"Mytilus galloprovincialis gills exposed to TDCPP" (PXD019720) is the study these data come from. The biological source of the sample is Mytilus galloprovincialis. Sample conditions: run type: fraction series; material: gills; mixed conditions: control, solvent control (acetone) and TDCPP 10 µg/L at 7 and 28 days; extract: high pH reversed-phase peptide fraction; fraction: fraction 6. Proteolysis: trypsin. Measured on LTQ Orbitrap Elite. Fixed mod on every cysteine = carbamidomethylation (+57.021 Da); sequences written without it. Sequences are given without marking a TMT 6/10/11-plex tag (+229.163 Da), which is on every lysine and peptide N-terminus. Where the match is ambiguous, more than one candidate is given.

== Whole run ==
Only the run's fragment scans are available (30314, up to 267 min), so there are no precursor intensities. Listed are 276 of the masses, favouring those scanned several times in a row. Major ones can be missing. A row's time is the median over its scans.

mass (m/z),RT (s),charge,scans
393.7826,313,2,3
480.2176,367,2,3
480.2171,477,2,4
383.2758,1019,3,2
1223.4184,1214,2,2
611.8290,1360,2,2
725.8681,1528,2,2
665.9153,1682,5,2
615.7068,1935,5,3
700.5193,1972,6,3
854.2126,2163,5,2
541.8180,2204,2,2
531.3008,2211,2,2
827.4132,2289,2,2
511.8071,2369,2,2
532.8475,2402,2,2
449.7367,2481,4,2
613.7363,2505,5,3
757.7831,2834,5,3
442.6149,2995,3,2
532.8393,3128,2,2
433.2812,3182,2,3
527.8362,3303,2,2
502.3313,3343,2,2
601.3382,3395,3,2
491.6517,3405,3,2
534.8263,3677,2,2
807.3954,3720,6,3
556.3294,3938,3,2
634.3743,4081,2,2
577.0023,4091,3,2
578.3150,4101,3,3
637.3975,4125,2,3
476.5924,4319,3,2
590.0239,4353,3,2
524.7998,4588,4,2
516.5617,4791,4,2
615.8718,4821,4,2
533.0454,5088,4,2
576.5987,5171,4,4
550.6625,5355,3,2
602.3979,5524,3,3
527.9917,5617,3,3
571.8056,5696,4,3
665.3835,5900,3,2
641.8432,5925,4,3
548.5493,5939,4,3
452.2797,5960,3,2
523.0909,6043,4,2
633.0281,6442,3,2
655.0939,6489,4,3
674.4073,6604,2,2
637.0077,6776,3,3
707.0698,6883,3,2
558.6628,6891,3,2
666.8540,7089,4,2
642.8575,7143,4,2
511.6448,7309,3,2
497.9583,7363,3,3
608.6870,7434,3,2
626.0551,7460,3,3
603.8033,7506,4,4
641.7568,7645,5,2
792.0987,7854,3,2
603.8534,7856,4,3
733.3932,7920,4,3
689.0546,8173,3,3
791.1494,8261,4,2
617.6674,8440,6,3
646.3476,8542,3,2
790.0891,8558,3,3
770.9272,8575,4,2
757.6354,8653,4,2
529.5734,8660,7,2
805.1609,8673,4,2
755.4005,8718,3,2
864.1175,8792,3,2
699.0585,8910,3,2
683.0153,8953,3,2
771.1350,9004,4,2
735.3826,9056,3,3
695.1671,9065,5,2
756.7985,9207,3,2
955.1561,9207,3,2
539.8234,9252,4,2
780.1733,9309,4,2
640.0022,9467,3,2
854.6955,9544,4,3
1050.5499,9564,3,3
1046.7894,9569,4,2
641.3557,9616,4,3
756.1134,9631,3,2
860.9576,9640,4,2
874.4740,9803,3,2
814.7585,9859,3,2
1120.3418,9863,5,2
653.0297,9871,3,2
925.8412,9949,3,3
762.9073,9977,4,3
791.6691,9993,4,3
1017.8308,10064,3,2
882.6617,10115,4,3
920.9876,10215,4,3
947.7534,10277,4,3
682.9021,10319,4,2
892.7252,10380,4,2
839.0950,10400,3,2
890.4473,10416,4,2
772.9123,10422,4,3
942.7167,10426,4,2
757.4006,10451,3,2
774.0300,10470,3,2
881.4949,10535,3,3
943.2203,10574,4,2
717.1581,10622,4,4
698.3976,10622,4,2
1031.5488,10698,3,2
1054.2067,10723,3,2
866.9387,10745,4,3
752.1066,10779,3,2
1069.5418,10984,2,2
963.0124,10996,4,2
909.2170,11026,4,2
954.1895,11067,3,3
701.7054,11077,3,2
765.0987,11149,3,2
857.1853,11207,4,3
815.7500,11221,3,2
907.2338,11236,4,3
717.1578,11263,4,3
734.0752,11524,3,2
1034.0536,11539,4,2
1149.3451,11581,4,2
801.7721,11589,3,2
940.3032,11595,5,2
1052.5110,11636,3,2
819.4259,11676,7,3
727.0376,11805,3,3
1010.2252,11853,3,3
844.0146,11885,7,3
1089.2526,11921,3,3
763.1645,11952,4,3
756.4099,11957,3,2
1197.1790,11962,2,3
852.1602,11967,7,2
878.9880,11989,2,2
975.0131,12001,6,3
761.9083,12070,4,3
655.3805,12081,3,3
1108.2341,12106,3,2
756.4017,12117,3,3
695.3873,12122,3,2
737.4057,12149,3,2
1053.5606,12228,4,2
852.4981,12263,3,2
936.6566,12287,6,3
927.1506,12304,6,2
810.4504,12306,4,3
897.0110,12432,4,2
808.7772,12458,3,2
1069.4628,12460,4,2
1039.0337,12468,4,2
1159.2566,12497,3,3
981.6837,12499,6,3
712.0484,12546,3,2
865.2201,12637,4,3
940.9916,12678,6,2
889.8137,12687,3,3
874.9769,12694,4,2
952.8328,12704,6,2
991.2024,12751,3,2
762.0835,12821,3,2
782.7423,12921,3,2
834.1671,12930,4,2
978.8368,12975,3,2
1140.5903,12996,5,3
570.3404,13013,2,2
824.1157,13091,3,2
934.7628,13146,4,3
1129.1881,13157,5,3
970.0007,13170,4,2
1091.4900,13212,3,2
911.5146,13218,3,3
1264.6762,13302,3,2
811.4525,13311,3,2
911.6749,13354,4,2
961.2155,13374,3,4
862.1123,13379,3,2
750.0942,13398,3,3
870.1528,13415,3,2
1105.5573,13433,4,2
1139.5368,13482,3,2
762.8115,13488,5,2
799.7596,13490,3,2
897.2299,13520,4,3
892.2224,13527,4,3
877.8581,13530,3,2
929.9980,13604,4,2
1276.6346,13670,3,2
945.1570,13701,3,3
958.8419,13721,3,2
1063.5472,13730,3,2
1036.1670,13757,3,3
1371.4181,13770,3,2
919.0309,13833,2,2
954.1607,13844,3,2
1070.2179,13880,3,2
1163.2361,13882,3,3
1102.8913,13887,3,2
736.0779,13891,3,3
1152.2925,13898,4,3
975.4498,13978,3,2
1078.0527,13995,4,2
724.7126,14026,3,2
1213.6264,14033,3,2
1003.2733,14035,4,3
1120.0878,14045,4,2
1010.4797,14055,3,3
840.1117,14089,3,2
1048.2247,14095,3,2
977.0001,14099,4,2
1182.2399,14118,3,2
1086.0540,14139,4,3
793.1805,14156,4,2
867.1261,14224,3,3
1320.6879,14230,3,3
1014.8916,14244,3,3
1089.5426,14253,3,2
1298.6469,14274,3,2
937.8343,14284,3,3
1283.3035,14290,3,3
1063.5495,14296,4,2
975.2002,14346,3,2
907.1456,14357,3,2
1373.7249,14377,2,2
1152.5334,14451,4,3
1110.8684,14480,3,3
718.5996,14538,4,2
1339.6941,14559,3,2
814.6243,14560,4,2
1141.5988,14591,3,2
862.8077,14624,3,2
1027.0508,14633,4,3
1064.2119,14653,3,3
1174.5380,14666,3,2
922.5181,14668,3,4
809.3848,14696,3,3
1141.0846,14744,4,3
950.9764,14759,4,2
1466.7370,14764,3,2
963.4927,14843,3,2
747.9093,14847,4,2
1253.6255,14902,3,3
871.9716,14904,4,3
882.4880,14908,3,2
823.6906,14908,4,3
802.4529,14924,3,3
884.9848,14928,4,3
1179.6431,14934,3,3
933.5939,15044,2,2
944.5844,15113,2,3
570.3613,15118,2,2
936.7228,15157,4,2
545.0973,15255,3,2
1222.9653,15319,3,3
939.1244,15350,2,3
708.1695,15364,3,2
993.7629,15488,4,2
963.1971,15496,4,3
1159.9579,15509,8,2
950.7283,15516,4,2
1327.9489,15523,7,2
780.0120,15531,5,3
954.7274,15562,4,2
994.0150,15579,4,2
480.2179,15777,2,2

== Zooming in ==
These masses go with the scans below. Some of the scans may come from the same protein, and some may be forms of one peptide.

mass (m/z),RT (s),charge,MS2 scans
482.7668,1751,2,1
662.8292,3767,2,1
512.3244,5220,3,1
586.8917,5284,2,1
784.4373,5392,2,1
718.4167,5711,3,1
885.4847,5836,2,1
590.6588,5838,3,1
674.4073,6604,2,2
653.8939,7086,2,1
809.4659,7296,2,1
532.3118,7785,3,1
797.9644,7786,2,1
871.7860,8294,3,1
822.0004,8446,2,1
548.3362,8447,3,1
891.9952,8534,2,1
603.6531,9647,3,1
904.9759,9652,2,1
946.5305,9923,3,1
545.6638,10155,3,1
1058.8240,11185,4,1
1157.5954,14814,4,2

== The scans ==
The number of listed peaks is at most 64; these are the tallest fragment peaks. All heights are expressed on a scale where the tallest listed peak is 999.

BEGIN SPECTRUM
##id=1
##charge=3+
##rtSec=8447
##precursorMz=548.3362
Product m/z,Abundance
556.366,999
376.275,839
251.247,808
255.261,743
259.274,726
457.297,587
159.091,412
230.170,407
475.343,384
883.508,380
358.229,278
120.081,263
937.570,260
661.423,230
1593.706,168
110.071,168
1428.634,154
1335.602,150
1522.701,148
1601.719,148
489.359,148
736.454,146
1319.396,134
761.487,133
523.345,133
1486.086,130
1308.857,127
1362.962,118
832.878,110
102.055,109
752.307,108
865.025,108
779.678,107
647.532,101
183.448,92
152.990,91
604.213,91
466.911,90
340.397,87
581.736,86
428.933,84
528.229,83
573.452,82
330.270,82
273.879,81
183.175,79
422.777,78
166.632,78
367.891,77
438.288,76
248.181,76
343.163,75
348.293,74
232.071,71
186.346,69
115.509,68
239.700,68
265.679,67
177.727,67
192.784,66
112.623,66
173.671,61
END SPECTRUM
Putative peptide: QVVPTEVWVK
Assignment confidence: high, 99%
From: Adenylate kinase (MGAL_10B092028, A0A8B6H7L7)
Peak annotations:
376.28	y1
475.34	y2
661.42	y3
358.23	b1
457.30	b2
556.37	b3
883.51	b6
736.45	b5-H2O
102.06	immonium E
159.09	immonium W
230.17	cleaved tag

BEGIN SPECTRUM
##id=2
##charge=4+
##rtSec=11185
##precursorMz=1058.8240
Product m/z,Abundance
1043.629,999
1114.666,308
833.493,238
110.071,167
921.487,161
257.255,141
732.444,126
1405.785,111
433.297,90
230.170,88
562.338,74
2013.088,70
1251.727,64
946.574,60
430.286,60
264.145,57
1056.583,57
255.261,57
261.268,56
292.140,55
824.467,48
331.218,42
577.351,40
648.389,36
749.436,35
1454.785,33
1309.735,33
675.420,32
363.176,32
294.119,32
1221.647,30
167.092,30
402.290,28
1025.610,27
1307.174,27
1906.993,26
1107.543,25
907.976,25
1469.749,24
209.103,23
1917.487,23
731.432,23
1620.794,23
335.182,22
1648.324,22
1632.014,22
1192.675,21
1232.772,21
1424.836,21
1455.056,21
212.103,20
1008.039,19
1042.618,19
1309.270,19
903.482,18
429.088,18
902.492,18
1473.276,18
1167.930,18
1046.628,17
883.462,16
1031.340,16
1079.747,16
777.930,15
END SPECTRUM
Putative peptide: TVFATGN(deam)GERPGIANVVVVLTDGNTNPGHAPITGLEGK
Assignment confidence: high, 98%
From: VWFA domain-containing protein (MGAL_10B003084, A0A8B6ELM7)
Peak annotations:
433.30	y2
562.34	y3
675.42	y4
732.44	y5
833.49	y6
946.57	y7
1043.63	y8
1114.67	y9
1251.73	y10
1405.79	y12
1906.99	y17
331.22	b1
430.29	b2
577.35	b3
648.39	b4
749.44	b5
921.49	b7
1107.54	b9
907.98	b16++
2013.09	b18
1056.58	b19++
1025.61	y8-H2O
731.43	b5-H2O
903.48	b7-H2O
402.29	a2
209.10	int. HA
212.10	int. NP
292.14	int. PGH
363.18	int. PGHA
110.07	immonium H
230.17	cleaved tag

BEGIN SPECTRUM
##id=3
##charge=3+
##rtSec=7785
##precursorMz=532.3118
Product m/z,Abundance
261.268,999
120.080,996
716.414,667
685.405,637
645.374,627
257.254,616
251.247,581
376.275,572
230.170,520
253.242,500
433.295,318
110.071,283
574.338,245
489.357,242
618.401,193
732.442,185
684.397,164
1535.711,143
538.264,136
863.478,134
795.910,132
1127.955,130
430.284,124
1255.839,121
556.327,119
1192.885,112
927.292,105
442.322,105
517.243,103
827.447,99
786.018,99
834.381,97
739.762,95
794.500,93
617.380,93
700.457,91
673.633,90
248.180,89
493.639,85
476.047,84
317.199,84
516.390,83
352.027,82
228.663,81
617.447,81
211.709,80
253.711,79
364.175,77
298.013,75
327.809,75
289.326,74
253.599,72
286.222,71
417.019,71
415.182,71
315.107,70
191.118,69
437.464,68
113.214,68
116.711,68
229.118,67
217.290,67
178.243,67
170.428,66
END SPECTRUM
Putative peptide: SIGSAAFNELK
Assignment confidence: high, 99%
From: VWFA domain-containing protein (MGAL_10B003084, A0A8B6ELM7)
Peak annotations:
376.28	y1
489.36	y2
618.40	y3
732.44	y4
317.20	b1
430.28	b2
574.34	b4
645.37	b5
716.41	b6
863.48	b7
556.33	b4-H2O
617.38	a5
120.08	immonium F
230.17	cleaved tag

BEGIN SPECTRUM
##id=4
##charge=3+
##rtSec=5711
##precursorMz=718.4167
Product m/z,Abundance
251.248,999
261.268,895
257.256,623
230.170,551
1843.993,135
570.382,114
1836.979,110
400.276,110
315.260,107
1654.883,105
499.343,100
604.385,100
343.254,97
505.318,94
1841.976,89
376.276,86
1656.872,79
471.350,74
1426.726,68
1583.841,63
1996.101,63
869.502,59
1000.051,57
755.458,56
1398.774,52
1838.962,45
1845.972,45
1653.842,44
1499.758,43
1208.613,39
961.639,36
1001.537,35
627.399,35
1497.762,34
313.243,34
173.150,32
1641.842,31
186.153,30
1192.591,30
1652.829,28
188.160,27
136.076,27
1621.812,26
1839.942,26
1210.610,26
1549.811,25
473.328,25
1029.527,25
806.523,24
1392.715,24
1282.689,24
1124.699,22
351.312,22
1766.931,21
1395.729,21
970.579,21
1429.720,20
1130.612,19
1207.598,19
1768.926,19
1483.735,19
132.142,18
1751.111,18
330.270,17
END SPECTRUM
Putative peptide: IGVAGQNCYKVEK
Assignment confidence: high, 99%
From: Triosephosphate isomerase (MGAL_10B024853, A0A8B6BTY3)
Peak annotations:
376.28	y1
505.32	y2
604.39	y3
961.64	y4
1124.70	y5
1398.77	y7
1583.84	y9
1654.88	y10
343.25	b1
400.28	b2
499.34	b3
570.38	b4
627.40	b5
755.46	b6
869.50	b7
1029.53	b8
1192.59	b9
315.26	a1
471.35	a3
1001.54	a8
136.08	immonium Y
230.17	cleaved tag

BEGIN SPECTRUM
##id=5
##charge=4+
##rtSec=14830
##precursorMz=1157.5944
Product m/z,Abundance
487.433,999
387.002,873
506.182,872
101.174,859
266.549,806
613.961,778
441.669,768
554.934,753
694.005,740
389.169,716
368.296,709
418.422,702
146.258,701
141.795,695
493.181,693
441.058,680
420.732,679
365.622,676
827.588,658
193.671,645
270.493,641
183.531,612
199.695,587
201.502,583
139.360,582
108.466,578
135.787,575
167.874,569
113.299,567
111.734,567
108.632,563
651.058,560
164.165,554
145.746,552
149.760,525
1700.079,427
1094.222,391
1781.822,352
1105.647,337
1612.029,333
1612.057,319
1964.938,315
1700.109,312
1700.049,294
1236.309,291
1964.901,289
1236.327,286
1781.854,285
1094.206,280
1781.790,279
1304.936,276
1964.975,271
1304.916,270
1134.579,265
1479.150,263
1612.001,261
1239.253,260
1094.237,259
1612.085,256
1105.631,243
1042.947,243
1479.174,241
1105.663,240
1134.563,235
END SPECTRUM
Putative peptide: no reliable match

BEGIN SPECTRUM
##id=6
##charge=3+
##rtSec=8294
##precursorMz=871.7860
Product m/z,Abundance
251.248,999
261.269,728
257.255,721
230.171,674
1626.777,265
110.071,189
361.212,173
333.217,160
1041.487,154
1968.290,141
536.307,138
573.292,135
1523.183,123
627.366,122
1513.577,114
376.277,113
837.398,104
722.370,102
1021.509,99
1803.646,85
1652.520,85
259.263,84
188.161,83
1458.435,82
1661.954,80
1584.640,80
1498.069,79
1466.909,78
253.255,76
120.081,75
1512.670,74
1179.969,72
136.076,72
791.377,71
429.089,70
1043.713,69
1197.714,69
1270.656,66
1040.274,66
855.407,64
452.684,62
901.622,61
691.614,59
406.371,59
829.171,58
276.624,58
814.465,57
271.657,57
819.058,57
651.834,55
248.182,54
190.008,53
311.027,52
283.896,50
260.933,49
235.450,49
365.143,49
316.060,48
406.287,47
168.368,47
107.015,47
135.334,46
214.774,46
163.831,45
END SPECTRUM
Putative peptide: MPDGKPLNNFGFN(deam)GECK
Assignment confidence: high, 99%
From: Inorganic pyrophosphatase (MGAL_10B029702, A0A8B6HD25)
Peak annotations:
376.28	y1
536.31	y2
722.37	y4
837.40	y5
1041.49	y7
1626.78	y12
361.21	b1
573.29	b3
1197.71	b7
333.22	a1
120.08	immonium F
230.17	cleaved tag

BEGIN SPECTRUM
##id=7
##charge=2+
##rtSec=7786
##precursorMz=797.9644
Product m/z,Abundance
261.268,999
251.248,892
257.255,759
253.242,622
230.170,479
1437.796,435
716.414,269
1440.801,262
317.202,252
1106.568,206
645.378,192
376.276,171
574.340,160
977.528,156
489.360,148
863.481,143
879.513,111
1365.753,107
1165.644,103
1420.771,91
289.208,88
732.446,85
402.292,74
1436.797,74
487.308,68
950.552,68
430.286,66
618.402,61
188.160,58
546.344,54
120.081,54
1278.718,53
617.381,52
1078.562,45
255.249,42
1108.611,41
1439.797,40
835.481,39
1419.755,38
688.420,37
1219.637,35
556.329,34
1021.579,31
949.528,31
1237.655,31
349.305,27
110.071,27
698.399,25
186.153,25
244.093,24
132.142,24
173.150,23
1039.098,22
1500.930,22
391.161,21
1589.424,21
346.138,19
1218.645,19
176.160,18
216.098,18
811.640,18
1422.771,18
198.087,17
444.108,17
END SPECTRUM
Same neutral mass as scan 3, in a different charge state and at about the same time. The peaks in common include that scan's b4, b5, b6, b7, y1, y2, y3 and y4.
Putative peptide: SIGSAAFNELK
Assignment confidence: high, 99%
From: VWFA domain-containing protein (MGAL_10B003084, A0A8B6ELM7)
Peak annotations:
376.28	y1
489.36	y2
618.40	y3
732.45	y4
879.51	y5
950.55	y6
1021.58	y7
1108.61	y8
1165.64	y9
1278.72	y10
317.20	b1
430.29	b2
487.31	b3
574.34	b4
645.38	b5
716.41	b6
863.48	b7
977.53	b8
1106.57	b9
556.33	b4-H2O
698.40	b6-H2O
289.21	a1
402.29	a2
546.34	a4
617.38	a5
688.42	a6
949.53	a8
198.09	int. GSA-H2O
216.10	int. GSA
391.16	int. FNE
120.08	immonium F
230.17	cleaved tag

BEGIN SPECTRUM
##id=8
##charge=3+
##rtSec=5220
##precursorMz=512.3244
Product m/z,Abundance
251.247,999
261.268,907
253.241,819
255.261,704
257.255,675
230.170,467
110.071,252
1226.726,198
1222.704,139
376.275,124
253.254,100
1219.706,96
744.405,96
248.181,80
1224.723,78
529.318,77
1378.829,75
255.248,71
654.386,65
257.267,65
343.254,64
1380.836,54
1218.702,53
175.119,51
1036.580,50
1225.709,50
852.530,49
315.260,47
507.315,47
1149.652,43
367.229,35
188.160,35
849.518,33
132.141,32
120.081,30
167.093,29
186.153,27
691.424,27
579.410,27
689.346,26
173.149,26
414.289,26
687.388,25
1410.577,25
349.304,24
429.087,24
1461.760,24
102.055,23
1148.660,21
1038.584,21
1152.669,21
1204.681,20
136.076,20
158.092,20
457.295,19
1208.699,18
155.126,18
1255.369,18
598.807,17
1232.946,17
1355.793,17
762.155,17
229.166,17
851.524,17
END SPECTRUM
Putative peptide: LADCIKK
Assignment confidence: medium, 70%
From: Adenylate kinase (MGAL_10B092028, A0A8B6H7L7), if the peptide is right
Peak annotations:
376.28	y1
343.25	b1
414.29	b2
529.32	b3
689.35	b4
315.26	a1
230.17	cleaved tag

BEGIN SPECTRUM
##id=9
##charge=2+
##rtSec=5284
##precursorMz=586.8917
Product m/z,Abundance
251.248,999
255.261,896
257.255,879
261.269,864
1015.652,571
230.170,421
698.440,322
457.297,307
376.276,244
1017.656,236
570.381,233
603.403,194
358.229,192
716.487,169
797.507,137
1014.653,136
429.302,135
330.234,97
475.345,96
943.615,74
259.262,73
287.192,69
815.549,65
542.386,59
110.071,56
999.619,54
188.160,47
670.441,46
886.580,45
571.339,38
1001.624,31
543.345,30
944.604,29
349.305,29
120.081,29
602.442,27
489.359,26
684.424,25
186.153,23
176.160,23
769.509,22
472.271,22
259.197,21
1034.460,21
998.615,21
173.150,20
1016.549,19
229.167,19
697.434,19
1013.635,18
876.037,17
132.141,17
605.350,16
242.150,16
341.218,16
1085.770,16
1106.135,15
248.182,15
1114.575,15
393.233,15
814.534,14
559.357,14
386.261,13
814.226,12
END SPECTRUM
Putative peptide: GAVIQVK
Assignment confidence: high, 99%
From: Inorganic pyrophosphatase (MGAL_10B029702, A0A8B6HD25)
Peak annotations:
376.28	y1
475.35	y2
603.40	y3
716.49	y4
815.55	y5
287.19	b1
358.23	b2
457.30	b3
570.38	b4
698.44	b5
797.51	b6
259.20	a1
330.23	a2
429.30	a3
542.39	a4
670.44	a5
769.51	a6
341.22	int. VIQ
230.17	cleaved tag

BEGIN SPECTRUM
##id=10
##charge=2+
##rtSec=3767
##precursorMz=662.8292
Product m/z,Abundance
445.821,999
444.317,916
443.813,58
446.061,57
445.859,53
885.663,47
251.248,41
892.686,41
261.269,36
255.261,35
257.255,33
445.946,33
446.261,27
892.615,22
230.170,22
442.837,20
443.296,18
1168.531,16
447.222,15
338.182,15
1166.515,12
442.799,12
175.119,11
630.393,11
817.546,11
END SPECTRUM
Putative peptide: GCPNSLEYR
Assignment confidence: fairly high, 90%
From: Inorganic pyrophosphatase (MGAL_10B029702, A0A8B6HD25)
Peak annotations:
175.12	y1
338.18	y2
447.22	b2
230.17	cleaved tag

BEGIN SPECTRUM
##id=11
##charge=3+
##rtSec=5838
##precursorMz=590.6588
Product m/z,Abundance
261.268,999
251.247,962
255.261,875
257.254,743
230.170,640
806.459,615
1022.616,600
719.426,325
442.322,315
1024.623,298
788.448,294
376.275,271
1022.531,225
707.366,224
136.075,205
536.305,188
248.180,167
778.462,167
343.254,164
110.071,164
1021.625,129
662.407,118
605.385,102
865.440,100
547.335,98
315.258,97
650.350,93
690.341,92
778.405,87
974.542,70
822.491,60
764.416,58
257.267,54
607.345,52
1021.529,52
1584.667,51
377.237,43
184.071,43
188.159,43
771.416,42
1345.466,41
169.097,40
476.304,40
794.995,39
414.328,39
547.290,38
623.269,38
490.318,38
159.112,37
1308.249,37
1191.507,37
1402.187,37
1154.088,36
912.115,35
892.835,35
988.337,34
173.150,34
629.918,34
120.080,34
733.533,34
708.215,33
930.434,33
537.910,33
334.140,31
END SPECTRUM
Putative peptide: IVYGGSVSAGNCK
Assignment confidence: high, 99%
From: Triosephosphate isomerase (MGAL_10B024853, A0A8B6BTY3)
Peak annotations:
376.28	y1
536.31	y2
650.35	y3
707.37	y4
778.41	y5
865.44	y6
343.25	b1
442.32	b2
605.39	b3
662.41	b4
719.43	b5
806.46	b6
690.34	y4-NH3
788.45	b6-H2O
974.54	b8-H2O
315.26	a1
414.33	a2
778.46	a6
136.08	immonium Y
230.17	cleaved tag

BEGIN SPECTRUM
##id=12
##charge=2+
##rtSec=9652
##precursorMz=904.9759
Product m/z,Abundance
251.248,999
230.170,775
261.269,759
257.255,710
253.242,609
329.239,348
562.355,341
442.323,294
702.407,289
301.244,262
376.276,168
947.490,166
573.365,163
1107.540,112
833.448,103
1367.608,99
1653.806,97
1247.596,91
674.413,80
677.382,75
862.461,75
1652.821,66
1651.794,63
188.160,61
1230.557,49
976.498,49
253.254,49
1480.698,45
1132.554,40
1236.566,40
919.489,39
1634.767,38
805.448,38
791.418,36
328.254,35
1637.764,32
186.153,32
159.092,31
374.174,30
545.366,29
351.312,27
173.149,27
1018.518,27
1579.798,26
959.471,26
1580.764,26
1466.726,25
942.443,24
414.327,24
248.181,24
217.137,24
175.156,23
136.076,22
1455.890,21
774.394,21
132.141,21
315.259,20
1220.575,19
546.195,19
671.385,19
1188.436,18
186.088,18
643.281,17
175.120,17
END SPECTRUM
Putative peptide: VLMEMNANDWK
Assignment confidence: high, 99%
From: VWFA domain-containing protein (MGAL_10B003084, A0A8B6ELM7)
Peak annotations:
376.28	y1
562.36	y2
677.38	y3
791.42	y4
862.46	y5
976.50	y6
1107.54	y7
1236.57	y8
1367.61	y9
1480.70	y10
329.24	b1
442.32	b2
573.37	b3
702.41	b4
833.45	b5
947.49	b6
1018.52	b7
1132.55	b8
1247.60	b9
774.39	y4-NH3
959.47	y6-NH3
1230.56	b9-NH3
301.24	a1
414.33	a2
545.37	a3
674.41	a4
805.45	a5
919.49	a6
374.17	int. LME
159.09	immonium W
230.17	cleaved tag

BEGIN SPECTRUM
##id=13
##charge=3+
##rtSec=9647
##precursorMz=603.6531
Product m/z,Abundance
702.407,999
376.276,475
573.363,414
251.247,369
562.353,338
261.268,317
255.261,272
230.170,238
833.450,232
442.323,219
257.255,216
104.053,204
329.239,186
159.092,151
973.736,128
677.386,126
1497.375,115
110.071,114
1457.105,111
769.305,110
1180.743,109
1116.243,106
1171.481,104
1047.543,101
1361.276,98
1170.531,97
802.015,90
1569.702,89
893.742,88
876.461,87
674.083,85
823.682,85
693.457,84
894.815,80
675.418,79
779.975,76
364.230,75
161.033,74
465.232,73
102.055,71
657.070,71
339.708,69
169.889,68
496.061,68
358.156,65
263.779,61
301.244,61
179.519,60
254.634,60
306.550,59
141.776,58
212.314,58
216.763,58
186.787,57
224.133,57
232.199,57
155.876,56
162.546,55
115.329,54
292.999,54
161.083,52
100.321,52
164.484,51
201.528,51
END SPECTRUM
The same neutral mass as scan 12, in a different charge state and at about the same time. Recurring here: scan 12's b1, b2, b3, b4, b5, y1, y2 and y3.
Putative peptide: VLMEMNANDWK
Assignment confidence: high, 99%
From: VWFA domain-containing protein (MGAL_10B003084, A0A8B6ELM7)
Peak annotations:
376.28	y1
562.35	y2
677.39	y3
329.24	b1
442.32	b2
573.36	b3
702.41	b4
833.45	b5
301.24	a1
102.06	immonium E
104.05	immonium M
159.09	immonium W
230.17	cleaved tag

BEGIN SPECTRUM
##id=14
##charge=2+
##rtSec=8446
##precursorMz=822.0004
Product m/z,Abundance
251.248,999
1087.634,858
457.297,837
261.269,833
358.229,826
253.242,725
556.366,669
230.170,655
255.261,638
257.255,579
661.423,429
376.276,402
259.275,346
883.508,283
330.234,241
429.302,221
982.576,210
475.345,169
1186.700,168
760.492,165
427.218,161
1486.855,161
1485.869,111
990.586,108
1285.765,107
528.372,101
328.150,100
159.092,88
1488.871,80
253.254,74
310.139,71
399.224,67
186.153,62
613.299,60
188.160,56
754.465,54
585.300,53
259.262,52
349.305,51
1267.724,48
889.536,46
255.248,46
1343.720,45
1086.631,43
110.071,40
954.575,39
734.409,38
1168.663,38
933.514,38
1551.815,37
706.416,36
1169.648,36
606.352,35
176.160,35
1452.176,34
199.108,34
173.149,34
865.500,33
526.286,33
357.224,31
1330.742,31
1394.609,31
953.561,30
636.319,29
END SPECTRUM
The same neutral mass as scan 1, at another charge and at about the same time. Shared peaks include scan 1's b1, b2, b3, b6, y1, y2 and y3.
Putative peptide: QVVPTEVWVK
Assignment confidence: high, 99%
From: Adenylate kinase (MGAL_10B092028, A0A8B6H7L7)
Peak annotations:
376.28	y1
475.35	y2
661.42	y3
760.49	y4
889.54	y5
990.59	y6
1087.63	y7
1186.70	y8
1285.77	y9
358.23	b1
457.30	b2
556.37	b3
754.47	b5
883.51	b6
982.58	b7
1168.66	b8
1267.72	b9
865.50	b6-H2O
330.23	a1
429.30	a2
528.37	a3
199.11	int. PT
310.14	int. PTE-H2O
328.15	int. PTE
427.22	int. VPTE
613.30	int. PTEVW
159.09	immonium W
230.17	cleaved tag

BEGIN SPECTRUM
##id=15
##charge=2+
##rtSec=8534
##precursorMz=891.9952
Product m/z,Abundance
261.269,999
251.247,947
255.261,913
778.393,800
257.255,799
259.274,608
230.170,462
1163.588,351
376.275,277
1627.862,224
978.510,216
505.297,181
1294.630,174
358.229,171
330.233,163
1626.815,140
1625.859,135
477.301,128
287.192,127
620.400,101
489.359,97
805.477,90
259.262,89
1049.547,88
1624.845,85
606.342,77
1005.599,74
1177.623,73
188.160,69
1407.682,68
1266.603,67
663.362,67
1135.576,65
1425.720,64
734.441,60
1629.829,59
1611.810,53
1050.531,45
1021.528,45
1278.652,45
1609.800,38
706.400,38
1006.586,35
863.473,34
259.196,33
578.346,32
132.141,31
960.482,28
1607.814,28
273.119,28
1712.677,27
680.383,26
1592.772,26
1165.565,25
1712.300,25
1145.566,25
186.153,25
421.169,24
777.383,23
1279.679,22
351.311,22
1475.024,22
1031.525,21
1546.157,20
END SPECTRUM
Putative peptide: GAFTGDISANMIK
Assignment confidence: high, 99%
From: Triosephosphate isomerase (MGAL_10B024853, A0A8B6BTY3)
Peak annotations:
376.28	y1
489.36	y2
620.40	y3
734.44	y4
805.48	y5
1005.60	y7
287.19	b1
358.23	b2
505.30	b3
606.34	b4
663.36	b5
778.39	b6
978.51	b8
1049.55	b9
1163.59	b10
1294.63	b11
1031.53	b9-H2O
259.20	a1
330.23	a2
477.30	a3
578.35	a4
273.12	int. SAN
421.17	int. FTGD
230.17	cleaved tag

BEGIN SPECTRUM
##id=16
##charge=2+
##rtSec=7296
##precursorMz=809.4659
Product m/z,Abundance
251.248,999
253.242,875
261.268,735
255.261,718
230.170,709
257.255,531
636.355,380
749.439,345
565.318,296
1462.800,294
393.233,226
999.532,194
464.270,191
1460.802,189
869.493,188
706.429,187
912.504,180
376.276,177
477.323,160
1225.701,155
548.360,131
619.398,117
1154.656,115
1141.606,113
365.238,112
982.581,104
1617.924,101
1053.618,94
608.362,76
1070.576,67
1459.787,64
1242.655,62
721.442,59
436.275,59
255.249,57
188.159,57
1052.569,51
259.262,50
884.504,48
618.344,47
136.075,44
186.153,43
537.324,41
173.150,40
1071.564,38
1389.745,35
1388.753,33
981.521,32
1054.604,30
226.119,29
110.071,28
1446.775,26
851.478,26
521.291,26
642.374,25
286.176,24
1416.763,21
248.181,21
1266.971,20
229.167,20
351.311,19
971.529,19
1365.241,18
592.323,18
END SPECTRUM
Putative peptide: YATALYSAATK
Assignment confidence: high, 99%
From: Oligomycin sensitivity conferral protein (MGAL_10B052237, A0A8B6F8A8)
Peak annotations:
376.28	y1
477.32	y2
548.36	y3
619.40	y4
706.43	y5
869.49	y6
982.58	y7
1053.62	y8
1154.66	y9
1225.70	y10
393.23	b1
464.27	b2
565.32	b3
636.36	b4
749.44	b5
912.50	b6
999.53	b7
1070.58	b8
1141.61	b9
1242.66	b10
851.48	y6-H2O
618.34	b4-H2O
981.52	b7-H2O
1052.57	b8-H2O
365.24	a1
436.28	a2
537.32	a3
608.36	a4
721.44	a5
884.50	a6
1617.92	parent
286.18	int. TAL
136.08	immonium Y
230.17	cleaved tag

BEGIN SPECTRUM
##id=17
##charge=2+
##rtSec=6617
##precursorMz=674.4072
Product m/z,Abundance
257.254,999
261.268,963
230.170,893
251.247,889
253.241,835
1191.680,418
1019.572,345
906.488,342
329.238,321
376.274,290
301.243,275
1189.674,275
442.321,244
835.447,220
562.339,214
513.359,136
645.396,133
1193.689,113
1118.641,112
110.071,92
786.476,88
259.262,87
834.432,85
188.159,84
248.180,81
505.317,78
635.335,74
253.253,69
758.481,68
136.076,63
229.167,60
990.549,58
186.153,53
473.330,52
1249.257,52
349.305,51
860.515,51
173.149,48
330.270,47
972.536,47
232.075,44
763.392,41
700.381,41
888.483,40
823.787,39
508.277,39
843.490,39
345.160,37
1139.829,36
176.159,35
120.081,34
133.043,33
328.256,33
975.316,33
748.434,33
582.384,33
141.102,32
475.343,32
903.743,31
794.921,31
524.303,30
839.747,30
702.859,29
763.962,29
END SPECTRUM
Putative peptide: VIACIGEK
Assignment confidence: high, 99%
From: Triosephosphate isomerase (MGAL_10B024853, A0A8B6BTY3)
Peak annotations:
376.27	y1
505.32	y2
562.34	y3
835.45	y5
906.49	y6
1019.57	y7
329.24	b1
442.32	b2
513.36	b3
786.48	b5
843.49	b6
972.54	b7
888.48	y6-H2O
301.24	a1
758.48	a5
345.16	int. IAC
133.04	immonium C(cam)
230.17	cleaved tag

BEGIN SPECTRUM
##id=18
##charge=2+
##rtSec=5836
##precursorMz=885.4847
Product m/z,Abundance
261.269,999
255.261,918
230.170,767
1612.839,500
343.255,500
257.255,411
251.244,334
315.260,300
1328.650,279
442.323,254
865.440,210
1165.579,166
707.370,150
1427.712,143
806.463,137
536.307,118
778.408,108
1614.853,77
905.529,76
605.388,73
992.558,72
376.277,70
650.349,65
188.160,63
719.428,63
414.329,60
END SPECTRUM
Same neutral mass as scan 11, in a different charge state and at about the same time. The peaks in common include scan 11's b5, b6, y1, y2, y3, y4, y5 and y6.
Putative peptide: IVYGGSVSAGNCK
Assignment confidence: high, 99%
From: Triosephosphate isomerase (MGAL_10B024853, A0A8B6BTY3)
Peak annotations:
376.28	y1
536.31	y2
650.35	y3
707.37	y4
778.41	y5
865.44	y6
1165.58	y10
1328.65	y11
1427.71	y12
343.26	b1
442.32	b2
605.39	b3
719.43	b5
806.46	b6
905.53	b7
992.56	b8
315.26	a1
414.33	a2
230.17	cleaved tag

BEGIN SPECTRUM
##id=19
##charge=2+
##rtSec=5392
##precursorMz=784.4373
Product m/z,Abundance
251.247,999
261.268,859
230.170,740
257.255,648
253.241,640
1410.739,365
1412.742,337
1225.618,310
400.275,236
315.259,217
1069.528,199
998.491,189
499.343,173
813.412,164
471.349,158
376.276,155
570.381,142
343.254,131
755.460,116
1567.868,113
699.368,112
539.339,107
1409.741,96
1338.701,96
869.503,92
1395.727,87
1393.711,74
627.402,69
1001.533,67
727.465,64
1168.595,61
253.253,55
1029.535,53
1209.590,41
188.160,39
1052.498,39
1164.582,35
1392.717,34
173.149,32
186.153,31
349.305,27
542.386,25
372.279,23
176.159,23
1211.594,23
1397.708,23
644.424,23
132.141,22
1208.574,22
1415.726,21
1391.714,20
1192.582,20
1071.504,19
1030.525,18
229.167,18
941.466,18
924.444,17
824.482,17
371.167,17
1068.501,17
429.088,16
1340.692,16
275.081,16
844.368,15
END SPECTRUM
Against scan 4, the neutral mass is about 585.37 Da lighter. The peaks in common include that scan's b2, b3, b4, b5, b6, b7, b8 and y1. Shifted by that mass: scan 4's y5 to 539.34 (y2 here), y7 to 813.41 (y4 here), y9 to 998.49 (y6 here), y10 to 1069.53 (y7 here).
Putative peptide: IGVAGQNCYK
Assignment confidence: high, 99%
From: Triosephosphate isomerase (MGAL_10B024853, A0A8B6BTY3)
Peak annotations:
376.28	y1
539.34	y2
699.37	y3
813.41	y4
941.47	y5
998.49	y6
1069.53	y7
1168.60	y8
1225.62	y9
343.25	b1
400.28	b2
499.34	b3
570.38	b4
627.40	b5
755.46	b6
869.50	b7
1029.54	b8
924.44	y5-NH3
1052.50	y7-NH3
315.26	a1
372.28	a2
471.35	a3
542.39	a4
727.47	a6
1001.53	a8
1567.87	parent
371.17	int. AGQN
230.17	cleaved tag

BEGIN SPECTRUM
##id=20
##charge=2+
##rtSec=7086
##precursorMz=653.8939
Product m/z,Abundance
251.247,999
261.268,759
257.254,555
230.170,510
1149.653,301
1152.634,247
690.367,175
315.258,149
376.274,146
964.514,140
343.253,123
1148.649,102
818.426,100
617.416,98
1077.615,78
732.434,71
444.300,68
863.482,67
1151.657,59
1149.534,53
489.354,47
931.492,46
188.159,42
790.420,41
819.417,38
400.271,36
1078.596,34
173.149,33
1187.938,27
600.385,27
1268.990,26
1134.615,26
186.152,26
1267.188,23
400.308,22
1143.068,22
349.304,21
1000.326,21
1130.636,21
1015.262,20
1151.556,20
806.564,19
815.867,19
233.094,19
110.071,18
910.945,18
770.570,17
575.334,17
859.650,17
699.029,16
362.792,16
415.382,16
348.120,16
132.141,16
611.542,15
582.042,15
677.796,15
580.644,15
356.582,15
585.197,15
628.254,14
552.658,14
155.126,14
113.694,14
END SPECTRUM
Putative peptide: ITMDQLK
Assignment confidence: high, 99%
From: carbonyl reductase (NADPH) (MGAL_10B091038, A0A8B6FN73)
Peak annotations:
376.27	y1
489.35	y2
617.42	y3
732.43	y4
863.48	y5
343.25	b1
444.30	b2
575.33	b3
690.37	b4
818.43	b5
600.39	y3-NH3
315.26	a1
348.12	int. TMD
230.17	cleaved tag

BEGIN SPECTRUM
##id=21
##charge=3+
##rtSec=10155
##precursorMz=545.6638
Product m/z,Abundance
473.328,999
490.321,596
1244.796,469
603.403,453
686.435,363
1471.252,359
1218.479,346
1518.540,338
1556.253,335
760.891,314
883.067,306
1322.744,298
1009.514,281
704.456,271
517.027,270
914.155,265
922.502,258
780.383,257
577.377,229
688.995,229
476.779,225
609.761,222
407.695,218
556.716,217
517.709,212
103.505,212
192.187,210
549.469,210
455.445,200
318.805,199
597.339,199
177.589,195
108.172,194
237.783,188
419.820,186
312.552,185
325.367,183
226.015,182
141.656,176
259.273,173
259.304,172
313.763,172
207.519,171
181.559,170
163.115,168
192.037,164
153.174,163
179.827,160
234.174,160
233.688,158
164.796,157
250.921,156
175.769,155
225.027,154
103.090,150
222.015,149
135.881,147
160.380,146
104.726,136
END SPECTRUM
Putative peptide: LFLTLETDPK
Assignment confidence: fairly high, 90%
From: Oligomycin sensitivity conferral protein (MGAL_10B052237, A0A8B6F8A8)
Peak annotations:
473.33	y2
490.32	b2
603.40	b3
704.46	b4
686.44	b4-H2O

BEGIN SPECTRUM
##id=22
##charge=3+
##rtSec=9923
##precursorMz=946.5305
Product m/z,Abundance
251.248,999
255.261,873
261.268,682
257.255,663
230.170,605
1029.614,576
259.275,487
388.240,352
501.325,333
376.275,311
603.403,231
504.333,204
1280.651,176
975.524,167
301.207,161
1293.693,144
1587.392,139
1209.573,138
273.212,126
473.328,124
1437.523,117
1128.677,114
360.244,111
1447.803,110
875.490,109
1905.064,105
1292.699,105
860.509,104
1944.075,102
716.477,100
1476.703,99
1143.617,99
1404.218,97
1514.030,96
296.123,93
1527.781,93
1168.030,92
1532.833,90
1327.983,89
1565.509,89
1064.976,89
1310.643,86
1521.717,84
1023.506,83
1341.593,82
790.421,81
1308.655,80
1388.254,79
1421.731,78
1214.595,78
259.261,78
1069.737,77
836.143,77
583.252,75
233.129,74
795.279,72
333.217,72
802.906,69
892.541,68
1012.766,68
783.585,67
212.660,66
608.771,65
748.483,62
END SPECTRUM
Putative peptide: ASIPYVDKDMMVPDTIVQK
Assignment confidence: high, 99%
From: Adenylate kinase (MGAL_10B092028, A0A8B6H7L7)
Peak annotations:
376.28	y1
504.33	y2
603.40	y3
716.48	y4
1029.61	y7
1128.68	y8
301.21	b1
388.24	b2
501.33	b3
860.51	b6
975.52	b7
1447.80	b9
273.21	a1
360.24	a2
473.33	a3
230.17	cleaved tag

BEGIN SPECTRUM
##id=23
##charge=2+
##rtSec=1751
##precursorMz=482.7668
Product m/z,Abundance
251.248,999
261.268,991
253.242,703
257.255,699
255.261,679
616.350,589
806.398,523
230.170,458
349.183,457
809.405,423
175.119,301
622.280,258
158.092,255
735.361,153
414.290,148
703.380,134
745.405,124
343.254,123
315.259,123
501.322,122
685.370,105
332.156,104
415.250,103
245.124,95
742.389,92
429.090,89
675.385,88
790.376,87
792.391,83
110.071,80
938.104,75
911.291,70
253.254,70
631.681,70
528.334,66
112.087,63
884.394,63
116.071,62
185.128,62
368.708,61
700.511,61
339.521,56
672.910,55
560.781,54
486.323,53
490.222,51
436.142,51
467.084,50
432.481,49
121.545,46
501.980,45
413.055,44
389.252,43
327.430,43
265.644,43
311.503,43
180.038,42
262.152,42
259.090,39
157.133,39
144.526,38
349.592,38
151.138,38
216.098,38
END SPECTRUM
Putative peptide: IASDSSR
Assignment confidence: fairly high, 85%
From: VWFA domain-containing protein (MGAL_10B003084, A0A8B6ELM7)
Peak annotations:
175.12	y1
262.15	y2
349.18	y3
622.28	y6
343.25	b1
414.29	b2
501.32	b3
616.35	b4
703.38	b5
158.09	y1-NH3
245.12	y2-NH3
332.16	y3-NH3
685.37	b5-H2O
315.26	a1
675.39	a5
112.09	immonium R-NH3
230.17	cleaved tag

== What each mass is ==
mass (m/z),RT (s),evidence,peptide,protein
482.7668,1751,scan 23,IASDSSR,VWFA domain-containing protein (A0A8B6ELM7)
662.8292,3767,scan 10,GCPNSLEYR,Inorganic pyrophosphatase (A0A8B6HD25)
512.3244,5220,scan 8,LADCIKK (uncertain),"Adenylate kinase (A0A8B6H7L7), if the peptide is right"
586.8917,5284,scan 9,GAVIQVK,Inorganic pyrophosphatase (A0A8B6HD25)
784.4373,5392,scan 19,IGVAGQNCYK,Triosephosphate isomerase (A0A8B6BTY3)
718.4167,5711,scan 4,IGVAGQNCYKVEK,Triosephosphate isomerase (A0A8B6BTY3)
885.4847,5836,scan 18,IVYGGSVSAGNCK,Triosephosphate isomerase (A0A8B6BTY3)
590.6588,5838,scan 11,IVYGGSVSAGNCK,Triosephosphate isomerase (A0A8B6BTY3)
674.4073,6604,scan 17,VIACIGEK,Triosephosphate isomerase (A0A8B6BTY3)
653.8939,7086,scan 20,ITMDQLK,carbonyl reductase (NADPH) (A0A8B6FN73)
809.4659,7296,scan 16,YATALYSAATK,Oligomycin sensitivity conferral protein (A0A8B6F8A8)
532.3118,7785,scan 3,SIGSAAFNELK,VWFA domain-containing protein (A0A8B6ELM7)
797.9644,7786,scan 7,SIGSAAFNELK,VWFA domain-containing protein (A0A8B6ELM7)
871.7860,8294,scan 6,MPDGKPLNNFGFN(deam)GECK,Inorganic pyrophosphatase (A0A8B6HD25)
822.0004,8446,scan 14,QVVPTEVWVK,Adenylate kinase (A0A8B6H7L7)
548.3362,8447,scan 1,QVVPTEVWVK,Adenylate kinase (A0A8B6H7L7)
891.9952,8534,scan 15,GAFTGDISANMIK,Triosephosphate isomerase (A0A8B6BTY3)
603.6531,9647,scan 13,VLMEMNANDWK,VWFA domain-containing protein (A0A8B6ELM7)
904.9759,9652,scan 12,VLMEMNANDWK,VWFA domain-containing protein (A0A8B6ELM7)
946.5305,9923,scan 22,ASIPYVDKDMMVPDTIVQK,Adenylate kinase (A0A8B6H7L7)
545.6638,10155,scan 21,LFLTLETDPK,Oligomycin sensitivity conferral protein (A0A8B6F8A8)
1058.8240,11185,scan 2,TVFATGN(deam)GERPGIANVVVVLTDGNTNPGHAPITGLEGK,VWFA domain-containing protein (A0A8B6ELM7)
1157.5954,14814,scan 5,unassigned,-

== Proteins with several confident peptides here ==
- Scans 1, 14 and 22: 2 peptides of Adenylate kinase (MGAL_10B092028, A0A8B6H7L7). These scans cover residues 111-120 and 316-334 of its 479 residues. Scan 8 may belong here too.
- Scans 2, 3, 7, 12, 13 and 23: 4 peptides of VWFA domain-containing protein (MGAL_10B003084, A0A8B6ELM7). These scans cover residues 99-136, 297-307, 384-390 and 441-451 of its 599 residues.
- Scans 4, 11, 15, 17, 18 and 19: 5 peptides of Triosephosphate isomerase (MGAL_10B024853, A0A8B6BTY3). These scans cover residues 60-85, 124-131 and 209-221 of its 251 residues.
- Scans 6, 9 and 10: 3 peptides of Inorganic pyrophosphatase (MGAL_10B029702, A0A8B6HD25). These scans cover residues 57-65, 182-188 and 244-260 of its 336 residues.
- Scans 16 and 21: 2 peptides of Oligomycin sensitivity conferral protein (MGAL_10B052237, A0A8B6F8A8). These scans cover residues 36-46 and 167-176 of its 209 residues.